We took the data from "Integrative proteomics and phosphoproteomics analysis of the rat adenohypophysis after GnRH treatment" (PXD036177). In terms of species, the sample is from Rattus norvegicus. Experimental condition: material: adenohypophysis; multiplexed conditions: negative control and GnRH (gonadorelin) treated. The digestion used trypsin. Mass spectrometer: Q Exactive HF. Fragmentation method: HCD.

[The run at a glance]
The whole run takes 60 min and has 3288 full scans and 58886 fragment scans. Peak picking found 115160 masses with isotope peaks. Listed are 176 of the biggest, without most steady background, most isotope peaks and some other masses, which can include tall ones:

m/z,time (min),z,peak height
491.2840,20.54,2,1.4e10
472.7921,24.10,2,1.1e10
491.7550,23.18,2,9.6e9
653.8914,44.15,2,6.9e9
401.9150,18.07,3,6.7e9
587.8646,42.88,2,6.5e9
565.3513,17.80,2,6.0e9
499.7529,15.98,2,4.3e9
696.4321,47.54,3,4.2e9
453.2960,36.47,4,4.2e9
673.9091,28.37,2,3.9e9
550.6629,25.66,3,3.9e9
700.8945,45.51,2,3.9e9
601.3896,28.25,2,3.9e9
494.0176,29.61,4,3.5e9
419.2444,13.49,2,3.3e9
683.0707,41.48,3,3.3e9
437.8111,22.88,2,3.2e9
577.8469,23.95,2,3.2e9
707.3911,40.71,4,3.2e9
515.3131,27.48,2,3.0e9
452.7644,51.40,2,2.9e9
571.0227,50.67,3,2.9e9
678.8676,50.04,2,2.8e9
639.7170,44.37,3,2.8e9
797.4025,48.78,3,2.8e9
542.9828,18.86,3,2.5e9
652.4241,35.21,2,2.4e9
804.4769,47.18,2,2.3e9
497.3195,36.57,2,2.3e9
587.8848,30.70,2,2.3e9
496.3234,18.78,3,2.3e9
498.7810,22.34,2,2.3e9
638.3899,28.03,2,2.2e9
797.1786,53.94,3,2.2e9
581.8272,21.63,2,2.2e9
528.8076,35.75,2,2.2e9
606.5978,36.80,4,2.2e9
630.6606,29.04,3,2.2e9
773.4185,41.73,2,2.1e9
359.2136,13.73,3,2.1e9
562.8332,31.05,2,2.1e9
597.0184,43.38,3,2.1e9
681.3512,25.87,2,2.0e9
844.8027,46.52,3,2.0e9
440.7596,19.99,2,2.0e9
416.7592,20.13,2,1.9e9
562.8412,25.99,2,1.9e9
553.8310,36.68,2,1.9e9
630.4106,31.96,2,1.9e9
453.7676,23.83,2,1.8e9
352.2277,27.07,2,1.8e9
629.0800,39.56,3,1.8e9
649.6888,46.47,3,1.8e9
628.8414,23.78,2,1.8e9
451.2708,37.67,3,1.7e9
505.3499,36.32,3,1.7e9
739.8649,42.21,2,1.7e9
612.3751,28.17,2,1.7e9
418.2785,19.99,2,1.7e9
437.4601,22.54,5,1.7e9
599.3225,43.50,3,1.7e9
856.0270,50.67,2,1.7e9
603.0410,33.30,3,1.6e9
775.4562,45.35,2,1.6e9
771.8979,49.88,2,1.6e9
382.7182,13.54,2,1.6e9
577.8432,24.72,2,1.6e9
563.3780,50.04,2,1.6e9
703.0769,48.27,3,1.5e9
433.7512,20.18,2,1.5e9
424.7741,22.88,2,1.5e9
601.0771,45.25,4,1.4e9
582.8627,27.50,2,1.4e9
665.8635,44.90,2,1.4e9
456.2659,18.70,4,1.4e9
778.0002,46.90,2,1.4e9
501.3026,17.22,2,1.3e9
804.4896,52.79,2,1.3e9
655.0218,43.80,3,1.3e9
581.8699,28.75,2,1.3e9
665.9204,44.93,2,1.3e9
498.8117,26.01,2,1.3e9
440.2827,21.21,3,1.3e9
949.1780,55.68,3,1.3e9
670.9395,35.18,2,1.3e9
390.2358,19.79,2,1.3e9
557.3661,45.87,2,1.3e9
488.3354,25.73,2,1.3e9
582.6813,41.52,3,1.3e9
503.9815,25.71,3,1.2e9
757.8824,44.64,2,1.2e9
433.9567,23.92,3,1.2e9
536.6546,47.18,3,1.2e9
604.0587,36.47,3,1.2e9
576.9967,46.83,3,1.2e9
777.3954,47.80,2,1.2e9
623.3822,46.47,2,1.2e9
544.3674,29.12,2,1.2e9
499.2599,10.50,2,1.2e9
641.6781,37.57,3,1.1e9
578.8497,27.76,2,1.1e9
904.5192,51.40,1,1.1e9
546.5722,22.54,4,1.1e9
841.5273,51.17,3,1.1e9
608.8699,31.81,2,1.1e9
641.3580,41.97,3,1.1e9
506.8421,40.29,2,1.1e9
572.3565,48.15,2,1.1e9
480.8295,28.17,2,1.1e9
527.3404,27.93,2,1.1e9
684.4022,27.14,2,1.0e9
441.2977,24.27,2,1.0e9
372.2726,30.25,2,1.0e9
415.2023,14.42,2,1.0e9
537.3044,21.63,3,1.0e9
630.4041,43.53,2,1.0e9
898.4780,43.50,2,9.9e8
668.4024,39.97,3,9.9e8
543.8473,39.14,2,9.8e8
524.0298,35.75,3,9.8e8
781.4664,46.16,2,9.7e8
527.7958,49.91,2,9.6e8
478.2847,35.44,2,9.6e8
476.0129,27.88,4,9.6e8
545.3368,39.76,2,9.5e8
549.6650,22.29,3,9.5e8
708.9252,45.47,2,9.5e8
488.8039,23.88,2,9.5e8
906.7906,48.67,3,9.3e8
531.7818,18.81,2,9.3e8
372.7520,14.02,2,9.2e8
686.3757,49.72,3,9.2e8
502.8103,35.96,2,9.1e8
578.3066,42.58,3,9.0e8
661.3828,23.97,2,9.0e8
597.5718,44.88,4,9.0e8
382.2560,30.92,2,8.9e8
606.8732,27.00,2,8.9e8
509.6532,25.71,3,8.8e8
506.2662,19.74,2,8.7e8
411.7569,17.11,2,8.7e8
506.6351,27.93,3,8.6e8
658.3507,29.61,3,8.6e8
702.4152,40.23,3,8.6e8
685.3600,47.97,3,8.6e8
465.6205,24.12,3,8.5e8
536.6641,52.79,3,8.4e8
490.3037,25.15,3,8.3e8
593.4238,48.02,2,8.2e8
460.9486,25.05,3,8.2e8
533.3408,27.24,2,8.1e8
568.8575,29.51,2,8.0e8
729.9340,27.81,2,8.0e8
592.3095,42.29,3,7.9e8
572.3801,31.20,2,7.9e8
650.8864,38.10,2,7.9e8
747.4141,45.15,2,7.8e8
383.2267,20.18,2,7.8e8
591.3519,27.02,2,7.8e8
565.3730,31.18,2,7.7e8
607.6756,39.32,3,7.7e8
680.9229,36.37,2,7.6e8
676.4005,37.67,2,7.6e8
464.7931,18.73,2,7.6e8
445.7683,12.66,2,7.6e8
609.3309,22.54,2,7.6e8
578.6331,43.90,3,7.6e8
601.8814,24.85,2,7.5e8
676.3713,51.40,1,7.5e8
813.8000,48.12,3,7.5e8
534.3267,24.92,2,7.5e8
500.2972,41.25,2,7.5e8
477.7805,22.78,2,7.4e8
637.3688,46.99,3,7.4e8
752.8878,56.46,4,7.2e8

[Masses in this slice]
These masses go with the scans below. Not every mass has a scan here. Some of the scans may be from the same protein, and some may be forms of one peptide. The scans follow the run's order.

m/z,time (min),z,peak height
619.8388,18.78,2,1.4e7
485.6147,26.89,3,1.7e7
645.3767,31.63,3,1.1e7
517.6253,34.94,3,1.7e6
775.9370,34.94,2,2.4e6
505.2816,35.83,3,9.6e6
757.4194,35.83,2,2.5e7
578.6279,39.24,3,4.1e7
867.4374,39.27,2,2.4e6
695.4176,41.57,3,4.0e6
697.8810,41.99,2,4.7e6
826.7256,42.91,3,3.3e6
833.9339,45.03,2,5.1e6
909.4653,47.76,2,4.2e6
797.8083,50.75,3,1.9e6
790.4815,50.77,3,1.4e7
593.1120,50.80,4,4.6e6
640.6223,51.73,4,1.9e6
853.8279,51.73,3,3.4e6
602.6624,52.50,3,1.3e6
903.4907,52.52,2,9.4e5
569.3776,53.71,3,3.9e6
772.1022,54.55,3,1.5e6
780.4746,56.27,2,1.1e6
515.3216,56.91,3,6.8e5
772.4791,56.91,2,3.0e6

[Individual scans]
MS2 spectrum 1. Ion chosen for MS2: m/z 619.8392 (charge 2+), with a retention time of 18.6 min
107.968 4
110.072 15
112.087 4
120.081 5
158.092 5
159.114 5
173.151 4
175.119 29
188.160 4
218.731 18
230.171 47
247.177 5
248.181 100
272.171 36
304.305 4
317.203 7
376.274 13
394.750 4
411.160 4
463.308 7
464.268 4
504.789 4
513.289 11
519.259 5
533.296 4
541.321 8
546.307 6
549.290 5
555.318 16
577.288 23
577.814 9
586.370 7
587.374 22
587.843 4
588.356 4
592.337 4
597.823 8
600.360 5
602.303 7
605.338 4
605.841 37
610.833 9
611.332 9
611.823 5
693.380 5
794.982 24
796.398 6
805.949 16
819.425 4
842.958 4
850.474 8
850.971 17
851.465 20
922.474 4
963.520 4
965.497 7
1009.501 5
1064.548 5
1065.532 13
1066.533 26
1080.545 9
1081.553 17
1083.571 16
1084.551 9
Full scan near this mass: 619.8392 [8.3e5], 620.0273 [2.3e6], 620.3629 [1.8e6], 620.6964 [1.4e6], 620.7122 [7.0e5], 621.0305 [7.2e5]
Matched peaks: whole tag at 230.171 | y1 at 175.119 | p-NH3(2+) at 611.332 | p-H2O(2+) at 610.833 | b7 at 965.497 | b1 at 317.203 | y5 at 546.307 | b4 at 693.380 | imm F at 120.081 | y1-NH3 at 158.092 | b8 at 1064.548 | b3 at 592.337 | imm R-NH3 at 112.087 | y8 at 922.474 | b2 at 464.268
Possible identities:
#1 [+229.1629]-SFQTGTNVR (90%)

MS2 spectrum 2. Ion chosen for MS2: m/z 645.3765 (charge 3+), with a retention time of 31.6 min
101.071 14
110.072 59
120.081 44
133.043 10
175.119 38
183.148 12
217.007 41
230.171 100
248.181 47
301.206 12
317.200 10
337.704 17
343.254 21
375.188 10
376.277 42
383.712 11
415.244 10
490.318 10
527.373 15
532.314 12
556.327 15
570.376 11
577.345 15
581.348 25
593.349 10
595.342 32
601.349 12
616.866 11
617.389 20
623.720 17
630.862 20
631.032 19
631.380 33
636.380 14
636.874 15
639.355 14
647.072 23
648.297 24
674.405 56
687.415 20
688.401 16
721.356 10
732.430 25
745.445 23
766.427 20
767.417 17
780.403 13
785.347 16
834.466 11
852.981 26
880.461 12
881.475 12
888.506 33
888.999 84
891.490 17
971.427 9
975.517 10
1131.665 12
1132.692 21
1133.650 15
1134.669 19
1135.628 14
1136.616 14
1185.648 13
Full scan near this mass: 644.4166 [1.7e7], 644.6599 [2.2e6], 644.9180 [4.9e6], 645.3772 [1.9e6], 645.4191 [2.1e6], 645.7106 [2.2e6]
Matched peaks: whole tag at 230.171 | y4 at 674.405 | y1 at 376.277 | b8(2+) at 595.342 | b4-NH3 at 732.430 | y5 at 745.445 | b9(2+) at 630.862 | y4(2+) at 337.704 | y3 at 577.345 | y9 at 1185.648 | y2 at 490.318 | b5-NH3(2+) at 415.244 | b3 at 593.349 | b1 at 317.200 | y7 at 975.517
Possible identities:
#1 [+229.1629]-SYLRPITEAPSNK[+229.1629] (99%)

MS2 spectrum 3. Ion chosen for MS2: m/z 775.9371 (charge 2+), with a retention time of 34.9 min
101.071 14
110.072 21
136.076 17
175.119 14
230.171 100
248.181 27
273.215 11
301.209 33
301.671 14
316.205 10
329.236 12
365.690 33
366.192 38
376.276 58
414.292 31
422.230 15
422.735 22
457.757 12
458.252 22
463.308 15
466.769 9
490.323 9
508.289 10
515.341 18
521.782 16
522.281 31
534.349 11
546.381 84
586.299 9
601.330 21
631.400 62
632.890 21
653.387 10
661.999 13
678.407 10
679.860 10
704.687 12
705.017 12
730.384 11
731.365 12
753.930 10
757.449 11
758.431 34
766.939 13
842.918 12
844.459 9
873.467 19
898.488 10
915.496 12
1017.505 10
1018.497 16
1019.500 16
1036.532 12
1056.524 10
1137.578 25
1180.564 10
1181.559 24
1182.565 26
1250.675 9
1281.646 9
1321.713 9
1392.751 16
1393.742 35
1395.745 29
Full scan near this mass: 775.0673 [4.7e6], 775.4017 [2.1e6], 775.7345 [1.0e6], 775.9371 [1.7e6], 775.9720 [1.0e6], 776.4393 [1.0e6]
Matched peaks: whole tag at 230.171 | y1 at 376.276 | b1 at 301.209 | b2 at 414.292 | y7 at 1137.578 | y5 at 873.467 | b3 at 515.341 | imm Y at 136.076 | y6-NH3 at 1019.500 | p-H2O(2+) at 766.939 | y6 at 1036.532 | a1 at 273.215 | y3 at 653.387 | b6 at 898.488 | b4 at 678.407 | y2 at 490.323 | y8 at 1250.675
Possible identities:
#1 [+229.1629]-AITYGYYNK[+229.1629] (99%)

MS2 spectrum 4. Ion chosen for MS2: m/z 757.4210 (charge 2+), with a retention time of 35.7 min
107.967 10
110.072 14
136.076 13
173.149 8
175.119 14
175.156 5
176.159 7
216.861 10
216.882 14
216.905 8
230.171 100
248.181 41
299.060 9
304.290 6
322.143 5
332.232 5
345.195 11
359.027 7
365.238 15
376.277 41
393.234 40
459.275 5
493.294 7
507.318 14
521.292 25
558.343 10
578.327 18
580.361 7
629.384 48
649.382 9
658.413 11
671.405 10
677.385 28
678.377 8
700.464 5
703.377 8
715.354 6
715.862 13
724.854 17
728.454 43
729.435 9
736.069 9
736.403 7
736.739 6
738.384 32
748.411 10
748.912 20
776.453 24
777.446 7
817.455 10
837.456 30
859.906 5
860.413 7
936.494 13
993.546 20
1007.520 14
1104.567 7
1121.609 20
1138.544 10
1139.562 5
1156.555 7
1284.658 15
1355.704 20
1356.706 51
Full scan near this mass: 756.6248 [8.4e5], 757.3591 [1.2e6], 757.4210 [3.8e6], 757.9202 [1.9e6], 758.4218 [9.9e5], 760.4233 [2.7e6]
Matched peaks: whole tag at 230.171 | y1 at 376.277 | b1 at 393.234 | y4 at 738.384 | y5 at 837.456 | b4 at 677.385 | b2 at 521.292 | b5 at 776.453 | p-NH3(2+) at 748.912 | y7 at 993.546 | y8 at 1121.609 | a1 at 365.238 | b7 at 1007.520 | y2 at 507.318 | imm Y at 136.076 | p-H2O(2+) at 748.411 | a2 at 493.294
Possible identities:
#1 [+229.1629]-YQGVVC[+57.0215]AMK[+229.1629] (99%)

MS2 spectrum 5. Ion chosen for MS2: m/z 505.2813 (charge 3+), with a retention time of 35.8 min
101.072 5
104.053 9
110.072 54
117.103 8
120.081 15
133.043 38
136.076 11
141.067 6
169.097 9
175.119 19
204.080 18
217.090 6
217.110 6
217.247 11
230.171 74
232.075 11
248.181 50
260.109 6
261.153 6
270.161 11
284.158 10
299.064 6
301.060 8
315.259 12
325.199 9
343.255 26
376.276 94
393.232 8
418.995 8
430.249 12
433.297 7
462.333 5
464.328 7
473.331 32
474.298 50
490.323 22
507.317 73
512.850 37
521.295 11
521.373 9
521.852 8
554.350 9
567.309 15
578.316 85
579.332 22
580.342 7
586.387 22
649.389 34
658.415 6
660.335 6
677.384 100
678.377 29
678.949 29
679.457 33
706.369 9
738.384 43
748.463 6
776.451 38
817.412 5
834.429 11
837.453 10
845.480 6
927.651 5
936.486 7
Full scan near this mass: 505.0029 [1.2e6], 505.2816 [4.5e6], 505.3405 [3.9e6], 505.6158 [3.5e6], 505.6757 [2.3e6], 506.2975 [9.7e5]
Same neutral mass as scan 4, at another charge and at about the same time. Shared peaks include scan 4's b1, b2, b4, b5, y1, y2, y4 and y5.
Matched peaks: b4 at 677.384 | y1 at 376.276 | b3 at 578.316 | whole tag at 230.171 | y2 at 507.317 | y4 at 738.384 | imm C(cam) at 133.043 | b5 at 776.451 | a4 at 649.389 | imm Y at 136.076 | b2 at 521.295 | y5 at 837.453 | imm M at 104.053 | b1 at 393.232 | b6 at 936.486 | imm Q at 101.072
Possible identities:
#1 [+229.1629]-YQGVVC[+57.0215]AMK[+229.1629] (99%)

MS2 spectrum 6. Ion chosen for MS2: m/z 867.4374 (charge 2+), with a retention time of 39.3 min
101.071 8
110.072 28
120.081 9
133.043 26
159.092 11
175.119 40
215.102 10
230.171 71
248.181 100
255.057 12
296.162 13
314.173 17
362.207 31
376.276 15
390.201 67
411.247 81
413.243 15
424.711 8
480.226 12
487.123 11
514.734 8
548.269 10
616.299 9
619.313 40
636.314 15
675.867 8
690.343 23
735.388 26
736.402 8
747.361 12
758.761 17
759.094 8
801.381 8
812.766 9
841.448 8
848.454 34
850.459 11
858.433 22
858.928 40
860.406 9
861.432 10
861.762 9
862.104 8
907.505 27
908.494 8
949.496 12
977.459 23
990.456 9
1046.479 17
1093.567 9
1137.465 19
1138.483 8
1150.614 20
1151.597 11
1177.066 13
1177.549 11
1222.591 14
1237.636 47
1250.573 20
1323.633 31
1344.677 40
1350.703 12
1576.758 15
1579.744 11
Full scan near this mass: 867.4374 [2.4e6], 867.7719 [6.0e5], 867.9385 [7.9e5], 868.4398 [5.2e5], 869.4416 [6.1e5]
Matched peaks: y3 at 411.247 | whole tag at 230.171 | b1 at 390.201 | p-NH3(2+) at 858.928 | y1 at 175.119 | y11 at 1344.677 | a1 at 362.207 | b9 at 1323.633 | imm H at 110.072 | imm C(cam) at 133.043 | p-H2O(2+) at 858.433 | int. NAFF at 480.226 | imm F at 120.081 | b3 at 616.299 | b5 at 801.381
Possible identities:
#1 [+229.1629]-C[+57.0215]PENAFFLDHVR (90%)

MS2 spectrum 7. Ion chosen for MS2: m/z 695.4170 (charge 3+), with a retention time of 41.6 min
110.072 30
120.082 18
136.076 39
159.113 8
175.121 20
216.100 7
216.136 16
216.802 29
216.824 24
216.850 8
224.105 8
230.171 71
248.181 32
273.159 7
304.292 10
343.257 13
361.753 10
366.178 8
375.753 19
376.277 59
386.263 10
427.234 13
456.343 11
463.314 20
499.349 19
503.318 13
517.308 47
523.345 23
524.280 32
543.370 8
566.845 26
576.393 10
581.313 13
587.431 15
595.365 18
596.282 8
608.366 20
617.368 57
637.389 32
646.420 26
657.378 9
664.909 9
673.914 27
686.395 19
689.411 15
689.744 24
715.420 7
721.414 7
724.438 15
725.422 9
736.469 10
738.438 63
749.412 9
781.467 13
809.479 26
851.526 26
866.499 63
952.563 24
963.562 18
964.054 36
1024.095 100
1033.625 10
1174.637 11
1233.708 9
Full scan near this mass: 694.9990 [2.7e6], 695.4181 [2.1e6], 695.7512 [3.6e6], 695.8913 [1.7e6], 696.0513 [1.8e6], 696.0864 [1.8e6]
Matched peaks: whole tag at 230.171 | y4 at 738.438 | y1 at 376.277 | b7(2+) at 617.368 | b5(2+) at 517.308 | imm Y at 136.076 | y3 at 637.389 | b8(2+) at 673.914 | b6(2+) at 566.845 | y5 at 851.526 | p-NH3(3+) at 689.744 | y6 at 952.563 | y2 at 523.345 | b7-H2O(2+) at 608.366 | b2(2+) at 375.753 | imm F at 120.082 | p-H2O(3+) at 689.411 | b9(2+) at 724.438 | b1 at 587.431 | b10(2+) at 781.467 | b5 at 1033.625 | b7 at 1233.708 | y11(2+) at 749.412 | b8-H2O(2+) at 664.909 | int. TN at 216.100 | y4-NH3 at 721.414 | b9-H2O(2+) at 715.420
Possible identities:
#1 [+229.1629]-K[+229.1629]YPGEVTLTNFK[+229.1629] (99%)

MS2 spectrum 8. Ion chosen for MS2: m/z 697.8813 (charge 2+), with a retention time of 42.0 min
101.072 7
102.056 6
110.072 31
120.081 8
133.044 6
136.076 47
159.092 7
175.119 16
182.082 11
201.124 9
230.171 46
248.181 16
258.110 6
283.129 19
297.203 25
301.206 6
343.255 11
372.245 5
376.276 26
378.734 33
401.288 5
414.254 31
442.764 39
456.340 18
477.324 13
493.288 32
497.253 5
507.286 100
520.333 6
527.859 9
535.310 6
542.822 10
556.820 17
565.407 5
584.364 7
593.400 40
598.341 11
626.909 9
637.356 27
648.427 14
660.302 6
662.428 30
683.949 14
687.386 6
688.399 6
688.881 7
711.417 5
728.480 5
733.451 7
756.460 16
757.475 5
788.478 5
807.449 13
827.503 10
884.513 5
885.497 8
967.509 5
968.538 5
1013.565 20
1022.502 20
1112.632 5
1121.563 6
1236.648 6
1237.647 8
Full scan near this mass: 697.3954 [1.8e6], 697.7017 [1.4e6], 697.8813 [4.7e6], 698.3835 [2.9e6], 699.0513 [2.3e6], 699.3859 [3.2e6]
Matched peaks: b7(2+) at 507.286 | imm Y at 136.076 | whole tag at 230.171 | b3 at 593.400 | b6(2+) at 442.764 | imm H at 110.072 | b5(2+) at 414.254 | b7 at 1013.565 | y2 at 283.129 | b2 at 456.340 | b8(2+) at 556.820 | b4 at 756.460 | y1 at 182.082 | b9-H2O(2+) at 598.341 | b1 at 343.255 | b5 at 827.503 | int. VT at 201.124 | p-H2O(2+) at 688.881 | int. AGE at 258.110 | imm E at 102.056 | b8 at 1112.632 | a3 at 565.407 | b6 at 884.513
Possible identities:
#1 [+229.1629]-LLHYAGEVTY (99%)

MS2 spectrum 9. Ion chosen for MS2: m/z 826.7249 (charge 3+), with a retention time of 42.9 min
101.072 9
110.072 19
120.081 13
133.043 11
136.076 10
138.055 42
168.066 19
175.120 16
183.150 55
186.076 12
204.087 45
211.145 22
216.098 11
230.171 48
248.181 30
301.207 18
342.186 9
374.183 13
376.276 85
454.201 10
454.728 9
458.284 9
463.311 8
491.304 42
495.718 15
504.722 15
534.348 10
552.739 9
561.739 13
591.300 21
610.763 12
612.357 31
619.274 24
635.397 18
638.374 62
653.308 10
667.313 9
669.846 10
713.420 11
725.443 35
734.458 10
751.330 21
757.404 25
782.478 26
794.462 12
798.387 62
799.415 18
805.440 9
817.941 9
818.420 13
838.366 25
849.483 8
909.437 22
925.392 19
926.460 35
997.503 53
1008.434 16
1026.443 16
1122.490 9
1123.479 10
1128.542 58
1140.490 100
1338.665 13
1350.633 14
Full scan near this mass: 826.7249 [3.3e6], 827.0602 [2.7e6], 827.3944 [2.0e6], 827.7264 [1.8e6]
Matched peaks: b8 at 1140.490 | y1 at 376.276 | y3 at 638.374 | y7 at 1128.542 | int. PI-CO at 183.150 | y6 at 997.503 | whole tag at 230.171 | y2 at 491.304 | y5 at 926.460 | b5 at 838.366 | y5-NH3 at 909.437 | int. PI at 211.145 | b4 at 751.330 | b3 at 591.300 | b6 at 925.392 | b7 at 1026.443 | b7-H2O at 1008.434 | b10 at 1350.633 | imm F at 120.081 | y9 at 1338.665 | int. TN at 216.098 | imm C(cam) at 133.043 | y9(2+) at 669.846 | b8-NH3 at 1123.479 | b8-H2O at 1122.490 | imm Q at 101.072 | y5-H2O(2+) at 454.728 | int. PIM at 342.186
Possible identities:
#1 [+229.1629]-ETMC[+57.0215]SSTNPIMAQC[+57.0215]FDK[+229.1629] (99%)

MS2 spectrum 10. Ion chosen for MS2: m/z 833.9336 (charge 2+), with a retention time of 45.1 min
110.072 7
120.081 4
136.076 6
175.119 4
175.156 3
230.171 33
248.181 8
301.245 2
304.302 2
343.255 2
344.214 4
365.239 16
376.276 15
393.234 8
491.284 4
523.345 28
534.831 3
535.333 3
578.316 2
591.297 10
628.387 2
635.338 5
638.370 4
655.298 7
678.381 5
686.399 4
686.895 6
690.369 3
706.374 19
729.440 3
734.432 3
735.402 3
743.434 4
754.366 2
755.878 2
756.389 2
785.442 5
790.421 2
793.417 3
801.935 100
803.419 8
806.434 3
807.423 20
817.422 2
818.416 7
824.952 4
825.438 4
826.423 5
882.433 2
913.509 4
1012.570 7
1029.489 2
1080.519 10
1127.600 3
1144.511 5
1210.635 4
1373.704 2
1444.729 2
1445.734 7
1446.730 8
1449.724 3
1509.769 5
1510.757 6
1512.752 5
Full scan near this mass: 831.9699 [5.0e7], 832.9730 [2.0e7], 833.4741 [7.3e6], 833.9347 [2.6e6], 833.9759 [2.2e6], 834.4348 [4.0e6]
Matched peaks: p-CH4SO(2+) at 801.935 | whole tag at 230.171 | y2 at 523.345 | a1 at 365.239 | y1 at 376.276 | b3-CH4SO at 591.297 | b7-CH4SO at 1080.519 | b1 at 393.234 | b3 at 655.298 | y6 at 1012.570 | imm Y at 136.076 | b7 at 1144.511 | y4 at 785.442 | y3 at 638.370 | y8-CH4SO at 1210.635 | imm F at 120.081 | b4-CH4SO at 690.369 | y7 at 1127.600 | b6 at 1029.489 | b4 at 754.366 | b5 at 882.433
Possible identities:
#1 [+229.1629]-YM[+15.9949]DVQFDFK[+229.1629] (99%)

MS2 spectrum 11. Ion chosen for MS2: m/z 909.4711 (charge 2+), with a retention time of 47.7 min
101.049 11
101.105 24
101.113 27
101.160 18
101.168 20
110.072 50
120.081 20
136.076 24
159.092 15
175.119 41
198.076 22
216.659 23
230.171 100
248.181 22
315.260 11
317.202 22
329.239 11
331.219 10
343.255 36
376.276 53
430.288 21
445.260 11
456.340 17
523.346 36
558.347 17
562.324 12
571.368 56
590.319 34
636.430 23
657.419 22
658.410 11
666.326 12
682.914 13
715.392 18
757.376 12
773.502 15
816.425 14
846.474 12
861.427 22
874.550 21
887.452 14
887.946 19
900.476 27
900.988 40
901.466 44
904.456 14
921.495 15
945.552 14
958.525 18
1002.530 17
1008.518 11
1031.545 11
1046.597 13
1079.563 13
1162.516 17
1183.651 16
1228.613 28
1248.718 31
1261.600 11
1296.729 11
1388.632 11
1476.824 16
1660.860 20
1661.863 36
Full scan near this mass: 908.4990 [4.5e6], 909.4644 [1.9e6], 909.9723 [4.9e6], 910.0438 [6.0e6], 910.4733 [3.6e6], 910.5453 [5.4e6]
Matched peaks: whole tag at 230.171 | y7 at 901.466 | y1 at 175.119 | b3 at 590.319 | y10 at 1228.613 | b1 at 317.202 | b2 at 430.288 | y6 at 715.392 | y8 at 1002.530 | imm W at 159.092 | b5 at 816.425 | a3 at 562.324 | y11 at 1388.632
Possible identities:
#1 [+229.1629]-SLC[+57.0215]PETWPVWTGR (99%)

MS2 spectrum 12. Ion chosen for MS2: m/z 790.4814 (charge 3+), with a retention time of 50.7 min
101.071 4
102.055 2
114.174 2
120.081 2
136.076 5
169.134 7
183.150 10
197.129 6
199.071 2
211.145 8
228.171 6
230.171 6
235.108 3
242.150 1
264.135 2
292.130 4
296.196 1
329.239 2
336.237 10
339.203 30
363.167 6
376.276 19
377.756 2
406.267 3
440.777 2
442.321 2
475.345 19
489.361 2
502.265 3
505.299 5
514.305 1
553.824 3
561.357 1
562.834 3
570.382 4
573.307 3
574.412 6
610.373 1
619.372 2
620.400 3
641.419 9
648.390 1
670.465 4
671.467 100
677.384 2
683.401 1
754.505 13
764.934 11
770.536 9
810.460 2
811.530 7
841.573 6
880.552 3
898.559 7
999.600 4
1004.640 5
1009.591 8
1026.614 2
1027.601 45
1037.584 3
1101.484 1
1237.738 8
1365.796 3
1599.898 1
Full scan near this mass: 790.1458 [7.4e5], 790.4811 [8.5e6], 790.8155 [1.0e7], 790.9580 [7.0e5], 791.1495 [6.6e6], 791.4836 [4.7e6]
Matched peaks: y4 at 671.467 | b8 at 1027.601 | int. PIQ at 339.203 | y1 at 376.276 | y2 at 475.345 | b5 at 754.505 | int. PI-CO at 183.150 | y4(2+) at 336.237 | b4 at 641.419 | y5 at 770.536 | b10 at 1237.738 | b8-H2O at 1009.591 | int. PI at 211.145 | b7 at 898.559 | b6 at 811.530 | int. VP-CO at 169.134 | whole tag at 230.171 | int. VP at 197.129 | y6 at 841.573 | int. QYA at 363.167 | y3 at 574.412 | imm Y at 136.076 | y7 at 1004.640 | b3 at 570.382 | int. QY at 292.130 | imm Q at 101.071 | a8 at 999.600 | b11 at 1365.796 | int. PIQY at 502.265 | int. PIQYA at 573.307 | b7-H2O at 880.552 | int. YA at 235.108 | b1 at 329.239 | b2 at 442.321 | int. QY-CO at 264.135 | imm E at 102.055 | b13 at 1599.898 | int. LQ at 242.150 | int. VPV at 296.196
Possible identities:
#1 [+229.1629]-VLQALGSEPIQYAVPVVK[+229.1629] (99%)

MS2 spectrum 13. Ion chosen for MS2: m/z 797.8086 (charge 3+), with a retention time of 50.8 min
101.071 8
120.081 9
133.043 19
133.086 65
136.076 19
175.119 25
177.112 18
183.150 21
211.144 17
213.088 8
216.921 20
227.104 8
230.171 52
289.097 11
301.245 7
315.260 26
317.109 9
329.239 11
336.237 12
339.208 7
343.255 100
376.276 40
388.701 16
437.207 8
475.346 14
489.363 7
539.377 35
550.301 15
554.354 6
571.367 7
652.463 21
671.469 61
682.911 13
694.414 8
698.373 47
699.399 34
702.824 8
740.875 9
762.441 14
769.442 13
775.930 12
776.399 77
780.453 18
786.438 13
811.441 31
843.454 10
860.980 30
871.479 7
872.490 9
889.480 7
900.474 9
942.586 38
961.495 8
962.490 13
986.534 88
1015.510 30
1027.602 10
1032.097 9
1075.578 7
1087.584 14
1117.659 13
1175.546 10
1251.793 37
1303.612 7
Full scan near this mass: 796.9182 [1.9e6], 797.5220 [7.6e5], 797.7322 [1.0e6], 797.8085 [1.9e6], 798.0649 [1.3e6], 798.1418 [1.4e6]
Matched peaks: -
Possible identities: not identified

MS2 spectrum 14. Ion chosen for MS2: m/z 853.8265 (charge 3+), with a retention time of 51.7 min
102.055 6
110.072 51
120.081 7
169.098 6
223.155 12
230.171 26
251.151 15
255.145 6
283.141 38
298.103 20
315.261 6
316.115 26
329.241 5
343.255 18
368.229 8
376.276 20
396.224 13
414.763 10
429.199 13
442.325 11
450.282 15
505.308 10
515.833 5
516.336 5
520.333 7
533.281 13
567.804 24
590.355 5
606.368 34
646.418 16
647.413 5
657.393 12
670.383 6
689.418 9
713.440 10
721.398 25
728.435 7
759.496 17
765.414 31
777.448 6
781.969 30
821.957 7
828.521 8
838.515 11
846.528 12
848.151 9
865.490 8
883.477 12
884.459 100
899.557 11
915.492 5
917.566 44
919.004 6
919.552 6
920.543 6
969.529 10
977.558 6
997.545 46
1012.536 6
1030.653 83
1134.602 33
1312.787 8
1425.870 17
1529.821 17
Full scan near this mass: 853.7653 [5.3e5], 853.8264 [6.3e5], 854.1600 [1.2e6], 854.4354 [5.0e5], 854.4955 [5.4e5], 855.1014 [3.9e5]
Matched peaks: y5 at 884.459 | b8 at 1030.653 | imm H at 110.072 | y6 at 997.545 | b7 at 917.566 | int. PAN at 283.141 | y3 at 606.368 | y7 at 1134.602 | y11(2+) at 765.414 | b13(2+) at 781.969 | whole tag at 230.171 | y4 at 721.398 | y7(2+) at 567.804 | y1 at 376.276 | b1 at 343.255 | b12 at 1425.870 | b5 at 759.496 | y11 at 1529.821 | b4 at 646.418 | int. IH at 251.151 | int. PANIH at 533.281 | int. IPAN at 396.224 | b6 at 846.528 | int. IH-CO at 223.155 | b2 at 442.325 | b7-H2O at 899.557 | b14(2+) at 838.515 | p-NH3(3+) at 848.151 | b11 at 1312.787 | b6-H2O at 828.521 | imm F at 120.081 | y12(2+) at 821.957 | imm E at 102.055 | int. PA at 169.098 | a1 at 315.261 | b16(2+) at 977.558
Possible identities:
#1 [+229.1629]-LVGFISAIPANIHIYDTEK[+229.1629] (99%)

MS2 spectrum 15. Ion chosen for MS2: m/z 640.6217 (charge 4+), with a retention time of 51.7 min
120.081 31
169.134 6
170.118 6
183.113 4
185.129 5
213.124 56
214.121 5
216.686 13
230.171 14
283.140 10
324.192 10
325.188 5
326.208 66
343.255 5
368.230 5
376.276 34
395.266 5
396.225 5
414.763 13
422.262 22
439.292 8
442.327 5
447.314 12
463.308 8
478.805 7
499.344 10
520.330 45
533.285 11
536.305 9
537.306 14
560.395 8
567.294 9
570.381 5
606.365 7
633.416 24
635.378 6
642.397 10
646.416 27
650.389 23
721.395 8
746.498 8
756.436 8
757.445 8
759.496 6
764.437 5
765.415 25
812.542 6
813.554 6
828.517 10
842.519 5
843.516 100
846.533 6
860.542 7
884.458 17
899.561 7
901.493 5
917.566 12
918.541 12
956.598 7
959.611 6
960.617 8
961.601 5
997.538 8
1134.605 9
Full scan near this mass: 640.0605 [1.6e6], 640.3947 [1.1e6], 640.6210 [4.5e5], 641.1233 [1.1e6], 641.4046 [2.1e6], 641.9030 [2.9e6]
The same neutral mass as scan 14, in a different charge state and at about the same time. Recurring here: scan 14's b7, y1, y3, y4, y5, y6, y7 and y11(2+).
Matched peaks: y1 at 376.276 | imm F at 120.081 | b4 at 646.416 | y11(2+) at 765.415 | y5 at 884.458 | whole tag at 230.171 | b7 at 917.566 | int. PANIH at 533.285 | b6-H2O at 828.517 | int. PAN at 283.140 | b3 at 499.344 | y7 at 1134.605 | y6 at 997.538 | y4 at 721.395 | b7-H2O at 899.561 | y3 at 606.365 | b5 at 759.496 | b6 at 846.533 | int. IPAN at 396.225 | b1 at 343.255 | b2 at 442.327
Possible identities:
#1 [+229.1629]-LVGFISAIPANIHIYDTEK[+229.1629] (99%)

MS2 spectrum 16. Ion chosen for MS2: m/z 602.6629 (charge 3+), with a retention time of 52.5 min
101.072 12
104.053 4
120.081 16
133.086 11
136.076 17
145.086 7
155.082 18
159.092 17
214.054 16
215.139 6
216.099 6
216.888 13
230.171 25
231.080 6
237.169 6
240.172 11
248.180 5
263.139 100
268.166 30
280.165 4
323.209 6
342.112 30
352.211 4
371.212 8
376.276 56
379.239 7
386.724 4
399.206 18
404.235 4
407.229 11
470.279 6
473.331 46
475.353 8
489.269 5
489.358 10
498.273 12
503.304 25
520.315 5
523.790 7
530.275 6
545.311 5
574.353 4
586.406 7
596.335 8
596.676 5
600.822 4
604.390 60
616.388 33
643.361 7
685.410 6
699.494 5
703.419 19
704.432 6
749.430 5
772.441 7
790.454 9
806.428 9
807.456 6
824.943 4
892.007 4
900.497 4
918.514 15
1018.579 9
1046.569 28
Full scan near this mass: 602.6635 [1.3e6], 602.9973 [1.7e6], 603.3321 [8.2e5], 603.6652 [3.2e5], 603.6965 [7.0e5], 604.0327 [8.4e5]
Matched peaks: y2 at 263.139 | b4 at 616.388 | int. PGL at 268.166 | b8 at 1046.569 | whole tag at 230.171 | b3 at 503.304 | b5 at 703.419 | int. PGLM at 399.206 | imm F at 120.081 | b7 at 918.514 | imm Q at 101.072 | int. PGLMV at 498.273 | b6 at 790.454 | a8 at 1018.579 | b6-H2O at 772.441 | b5-H2O at 685.410 | b2 at 404.235 | b7-H2O at 900.497 | imm M at 104.053
Possible identities:
#1 [+229.1629]-SSVLSSQQPGLMVPF (99%)

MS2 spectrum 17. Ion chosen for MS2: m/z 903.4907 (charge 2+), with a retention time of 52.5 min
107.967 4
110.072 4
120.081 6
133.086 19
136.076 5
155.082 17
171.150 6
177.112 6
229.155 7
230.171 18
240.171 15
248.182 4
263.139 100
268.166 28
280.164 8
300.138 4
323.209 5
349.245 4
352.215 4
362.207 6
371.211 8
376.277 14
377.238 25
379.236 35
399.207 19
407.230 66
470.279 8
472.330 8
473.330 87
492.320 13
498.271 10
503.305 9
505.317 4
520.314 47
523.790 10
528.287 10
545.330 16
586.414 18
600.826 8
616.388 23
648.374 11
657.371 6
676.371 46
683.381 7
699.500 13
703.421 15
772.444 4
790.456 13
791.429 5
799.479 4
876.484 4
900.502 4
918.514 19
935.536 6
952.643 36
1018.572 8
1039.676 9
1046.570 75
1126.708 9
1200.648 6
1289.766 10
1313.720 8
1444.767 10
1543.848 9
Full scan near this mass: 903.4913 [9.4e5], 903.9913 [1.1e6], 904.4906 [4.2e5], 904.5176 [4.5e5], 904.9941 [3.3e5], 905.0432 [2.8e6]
Same neutral mass as scan 16, at another charge and at about the same time. Recurring here: scan 16's b3, b4, b5, b6, b7, b8 and y2.
Matched peaks: y2 at 263.139 | b8 at 1046.570 | int. PGL at 268.166 | b4 at 616.388 | b7 at 918.514 | int. PGLM at 399.207 | whole tag at 230.171 | b5 at 703.421 | b6 at 790.456 | b12 at 1444.767 | b13 at 1543.848 | b3 at 503.305 | b11 at 1313.720 | a8 at 1018.572 | y3 at 362.207 | b10 at 1200.648 | imm F at 120.081 | b7-H2O at 900.502 | b6-H2O at 772.444
Possible identities:
#1 [+229.1629]-SSVLSSQQPGLMVPF (99%)

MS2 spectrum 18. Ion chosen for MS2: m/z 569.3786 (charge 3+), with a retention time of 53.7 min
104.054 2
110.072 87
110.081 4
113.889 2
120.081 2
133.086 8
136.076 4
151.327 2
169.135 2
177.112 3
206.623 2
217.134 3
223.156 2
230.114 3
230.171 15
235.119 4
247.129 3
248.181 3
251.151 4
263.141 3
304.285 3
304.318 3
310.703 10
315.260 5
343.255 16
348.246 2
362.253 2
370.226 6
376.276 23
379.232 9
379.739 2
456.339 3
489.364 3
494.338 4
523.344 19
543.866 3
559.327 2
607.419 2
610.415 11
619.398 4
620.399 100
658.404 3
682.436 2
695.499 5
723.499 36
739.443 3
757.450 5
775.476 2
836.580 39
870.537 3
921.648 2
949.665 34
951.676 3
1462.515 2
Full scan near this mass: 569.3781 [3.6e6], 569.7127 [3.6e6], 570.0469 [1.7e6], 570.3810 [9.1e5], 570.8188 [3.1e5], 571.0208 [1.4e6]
Matched peaks: y3 at 620.399 | imm H at 110.072 | b6 at 836.580 | b5 at 723.499 | b7 at 949.665 | y1 at 376.276 | y2 at 523.344 | b1 at 343.255 | whole tag at 230.171 | b4 at 610.415 | y3(2+) at 310.703 | y4(2+) at 379.232 | a5 at 695.499 | a1 at 315.260 | y4 at 757.450 | int. HP at 235.119 | int. LH at 251.151 | y5 at 870.537 | y4-H2O at 739.443 | b8(2+) at 543.866 | int. LH-CO at 223.156 | y10(2+) at 682.436 | int. PLGLLL at 607.419 | imm F at 120.081
Possible identities:
#1 [+229.1629]-LPLGLLLHPFK[+229.1629] (99%)

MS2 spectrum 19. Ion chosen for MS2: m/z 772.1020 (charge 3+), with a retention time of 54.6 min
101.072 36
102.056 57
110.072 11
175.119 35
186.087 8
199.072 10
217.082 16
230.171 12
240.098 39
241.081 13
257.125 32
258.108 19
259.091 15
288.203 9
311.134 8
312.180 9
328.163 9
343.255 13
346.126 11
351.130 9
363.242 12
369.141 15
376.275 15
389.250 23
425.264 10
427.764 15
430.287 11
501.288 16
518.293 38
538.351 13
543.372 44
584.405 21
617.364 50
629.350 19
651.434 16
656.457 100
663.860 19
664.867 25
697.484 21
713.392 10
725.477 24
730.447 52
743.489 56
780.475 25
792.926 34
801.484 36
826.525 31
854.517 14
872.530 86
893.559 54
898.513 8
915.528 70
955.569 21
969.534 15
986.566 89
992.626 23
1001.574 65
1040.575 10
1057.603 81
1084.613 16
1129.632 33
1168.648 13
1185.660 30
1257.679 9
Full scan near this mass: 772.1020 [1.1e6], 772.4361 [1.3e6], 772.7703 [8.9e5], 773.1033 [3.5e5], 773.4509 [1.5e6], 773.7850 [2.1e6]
Matched peaks: b4 at 656.457 | y9 at 986.566 | b6 at 872.530 | y10 at 1057.603 | y8 at 915.528 | b7 at 1001.574 | imm E at 102.056 | b5 at 743.489 | y6 at 730.447 | y5 at 617.364 | b3 at 543.372 | int. EQ-H2O at 240.098 | y4 at 518.293 | y7 at 801.484 | imm Q at 101.072 | y1 at 175.119 | b8 at 1129.632 | int. QQ at 257.125 | y11 at 1185.660 | b5-H2O at 725.477 | y3 at 389.250 | int. EQ at 258.108 | int. SE at 217.082 | y9-NH3 at 969.534 | int. EE at 259.091 | b6-H2O at 854.517 | int. EE-H2O at 241.081 | b1 at 343.255 | whole tag at 230.171 | int. SEE at 346.126 | b2 at 430.287 | y10-NH3 at 1040.575 | int. SE-H2O at 199.072 | y2 at 288.203 | int. QQA at 328.163 | int. AN at 186.087
Possible identities:
#1 [+229.1629]-LSLLSEEQQAANALVETIR (99%)

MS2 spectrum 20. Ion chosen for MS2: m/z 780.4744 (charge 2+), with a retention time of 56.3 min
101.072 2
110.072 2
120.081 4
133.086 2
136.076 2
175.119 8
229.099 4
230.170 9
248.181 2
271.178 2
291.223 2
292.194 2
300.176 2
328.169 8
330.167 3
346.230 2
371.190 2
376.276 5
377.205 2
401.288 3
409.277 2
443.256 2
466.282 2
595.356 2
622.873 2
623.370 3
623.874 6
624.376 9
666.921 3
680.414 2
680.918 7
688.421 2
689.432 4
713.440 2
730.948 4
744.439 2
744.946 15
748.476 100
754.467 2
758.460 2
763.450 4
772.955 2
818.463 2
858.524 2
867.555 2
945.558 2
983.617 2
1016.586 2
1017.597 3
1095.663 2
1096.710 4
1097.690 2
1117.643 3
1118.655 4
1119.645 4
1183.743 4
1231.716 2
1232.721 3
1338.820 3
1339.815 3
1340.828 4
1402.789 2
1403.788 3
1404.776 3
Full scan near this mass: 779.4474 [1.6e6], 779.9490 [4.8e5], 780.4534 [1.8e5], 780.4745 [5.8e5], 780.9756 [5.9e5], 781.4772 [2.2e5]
Matched peaks: p-CH4SO(2+) at 748.476 | whole tag at 230.170 | y1 at 175.119 | y9 at 1096.710 | y10 at 1183.743 | y3 at 401.288 | b5-CH4SO at 754.467 | b1 at 377.205 | y8 at 983.617 | imm Q at 101.072 | b5 at 818.463 | b8-CH4SO at 1095.663 | y2-NH3 at 271.178 | b6-CH4SO at 867.555
Possible identities:
#1 [+229.1629]-M[+15.9949]SLLQLVEILR (90%)

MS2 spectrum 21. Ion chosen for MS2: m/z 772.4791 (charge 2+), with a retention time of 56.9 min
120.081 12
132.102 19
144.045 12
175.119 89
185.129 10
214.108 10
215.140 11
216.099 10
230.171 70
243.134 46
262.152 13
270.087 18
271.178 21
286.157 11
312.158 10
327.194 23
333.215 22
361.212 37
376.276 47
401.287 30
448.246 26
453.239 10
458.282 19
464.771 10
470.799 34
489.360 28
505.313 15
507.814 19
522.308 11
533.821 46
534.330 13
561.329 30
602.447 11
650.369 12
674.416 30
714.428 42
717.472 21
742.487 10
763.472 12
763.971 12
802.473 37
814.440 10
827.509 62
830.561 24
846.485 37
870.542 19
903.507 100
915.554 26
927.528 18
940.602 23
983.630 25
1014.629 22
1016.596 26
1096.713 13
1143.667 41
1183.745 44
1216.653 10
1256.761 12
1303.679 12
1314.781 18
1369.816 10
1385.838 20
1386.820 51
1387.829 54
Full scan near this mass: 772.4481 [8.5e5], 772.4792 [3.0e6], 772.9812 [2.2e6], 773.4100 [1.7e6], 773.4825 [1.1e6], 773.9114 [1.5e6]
Relative to scan 20, the neutral mass is about 15.99 Da lighter. Shared peaks include that scan's y1, y3, y8, y9 and y10. Moved by the same mass: that scan's b1 to 361.212, b5 to 802.473.
Matched peaks: y1 at 175.119 | whole tag at 230.171 | y10 at 1183.745 | b8 at 1143.667 | b5 at 802.473 | b1 at 361.212 | y3 at 401.287 | b3 at 561.329 | b4 at 674.416 | b6 at 915.554 | b2 at 448.246 | y8 at 983.630 | a1 at 333.215 | b7 at 1014.629 | y2-NH3 at 271.178 | y7 at 870.542 | y9 at 1096.713 | p-NH3(2+) at 763.971 | b9 at 1256.761 | p-H2O(2+) at 763.472 | y6 at 742.487
Possible identities:
#1 [+229.1629]-MSLLQLVEILR (99%)

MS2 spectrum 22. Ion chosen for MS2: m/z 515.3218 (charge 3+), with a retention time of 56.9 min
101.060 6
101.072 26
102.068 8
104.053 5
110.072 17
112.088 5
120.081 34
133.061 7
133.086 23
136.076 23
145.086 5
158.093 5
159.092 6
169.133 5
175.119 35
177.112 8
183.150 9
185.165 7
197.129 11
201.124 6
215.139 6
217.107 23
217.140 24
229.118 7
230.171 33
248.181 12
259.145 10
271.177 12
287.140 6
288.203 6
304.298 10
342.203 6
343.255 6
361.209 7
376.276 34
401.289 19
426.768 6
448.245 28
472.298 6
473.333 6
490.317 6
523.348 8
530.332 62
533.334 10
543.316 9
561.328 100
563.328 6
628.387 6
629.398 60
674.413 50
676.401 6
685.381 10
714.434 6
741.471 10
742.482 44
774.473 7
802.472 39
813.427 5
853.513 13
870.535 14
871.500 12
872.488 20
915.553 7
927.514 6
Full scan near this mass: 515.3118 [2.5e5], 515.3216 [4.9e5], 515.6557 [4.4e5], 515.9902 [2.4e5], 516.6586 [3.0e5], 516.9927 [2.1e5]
Same neutral mass as scan 21, at another charge and at about the same time. The peaks in common include scan 21's b3, b4, b5, b6, y1, y3, y6 and y7.
Matched peaks: b3 at 561.328 | y4 at 530.332 | y5 at 629.398 | b4 at 674.413 | y6 at 742.482 | b5 at 802.472 | y1 at 175.119 | whole tag at 230.171 | b2 at 448.245 | imm Q at 101.072 | y3 at 401.289 | y7 at 870.535 | y7-NH3 at 853.513 | y2-NH3 at 271.177 | a3 at 533.334 | b3-H2O at 543.316 | int. VE at 229.118 | a5 at 774.473 | b6 at 915.553 | b1 at 361.209 | y2 at 288.203 | int. SL at 201.124 | int. LVE at 342.203 | y7-H2O(2+) at 426.768 | y1-NH3 at 158.093 | imm M at 104.053 | imm R-NH3 at 112.088
Possible identities:
#1 [+229.1629]-MSLLQLVEILR (99%)

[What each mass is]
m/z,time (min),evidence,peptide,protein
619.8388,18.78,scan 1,[+229.1629]-SFQTGTNVR,Sec24a
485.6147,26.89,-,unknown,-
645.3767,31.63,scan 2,[+229.1629]-SYLRPITEAPSNK[+229.1629],Dennd4c
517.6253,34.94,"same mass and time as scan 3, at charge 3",[+229.1629]-AITYGYYNK[+229.1629],Dennd4c
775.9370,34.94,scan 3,[+229.1629]-AITYGYYNK[+229.1629],Dennd4c
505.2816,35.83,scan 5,[+229.1629]-YQGVVC[+57.0215]AMK[+229.1629],Csde1
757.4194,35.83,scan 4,[+229.1629]-YQGVVC[+57.0215]AMK[+229.1629],Csde1
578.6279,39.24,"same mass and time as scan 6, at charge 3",[+229.1629]-C[+57.0215]PENAFFLDHVR,Myo1c
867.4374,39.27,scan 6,[+229.1629]-C[+57.0215]PENAFFLDHVR,Myo1c
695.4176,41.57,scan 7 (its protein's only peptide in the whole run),[+229.1629]-K[+229.1629]YPGEVTLTNFK[+229.1629],Myt1 (rests on one peptide)
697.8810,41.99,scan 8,[+229.1629]-LLHYAGEVTY,Myo1c
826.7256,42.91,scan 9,[+229.1629]-ETMC[+57.0215]SSTNPIMAQC[+57.0215]FDK[+229.1629],Myo1c
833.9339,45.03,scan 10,[+229.1629]-YM[+15.9949]DVQFDFK[+229.1629],Myo1c
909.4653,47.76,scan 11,[+229.1629]-SLC[+57.0215]PETWPVWTGR,Myo1c
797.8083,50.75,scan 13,unknown,-
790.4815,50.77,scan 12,[+229.1629]-VLQALGSEPIQYAVPVVK[+229.1629],Myo1c
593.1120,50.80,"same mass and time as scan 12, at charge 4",[+229.1629]-VLQALGSEPIQYAVPVVK[+229.1629],Myo1c
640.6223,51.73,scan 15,[+229.1629]-LVGFISAIPANIHIYDTEK[+229.1629],Nmt1
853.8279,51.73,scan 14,[+229.1629]-LVGFISAIPANIHIYDTEK[+229.1629],Nmt1
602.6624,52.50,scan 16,[+229.1629]-SSVLSSQQPGLMVPF,Sec24a
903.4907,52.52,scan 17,[+229.1629]-SSVLSSQQPGLMVPF,Sec24a
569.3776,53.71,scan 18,[+229.1629]-LPLGLLLHPFK[+229.1629],Sec24a
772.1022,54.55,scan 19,[+229.1629]-LSLLSEEQQAANALVETIR,a variant or close relative of Dennd4c
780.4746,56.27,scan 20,[+229.1629]-M[+15.9949]SLLQLVEILR,Myo1c
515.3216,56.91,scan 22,[+229.1629]-MSLLQLVEILR,Myo1c
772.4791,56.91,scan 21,[+229.1629]-MSLLQLVEILR,Myo1c

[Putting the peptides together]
- Scans 1, 16, 17 and 18: 3 peptides of SEC24 homolog A, COPII coat complex component (Sec24a, D3ZZA8). These scans cover residues 401-411, 876-890 and 907-915 of its 1089 residues.
- Scans 2, 3 and 19: 3 peptides of DENN domain containing 4C (Dennd4c, A0ABK0L1E9) or of its close relatives.
- Scans 6, 8, 9, 10, 11, 12, 20, 21 and 22: 7 peptides of Unconventional myosin-Ic (Myo1c, Q63355). These scans cover residues 182-190, 525-534, 553-569, 587-597, 658-670, 783-794 and 891-908 of its 1044 residues.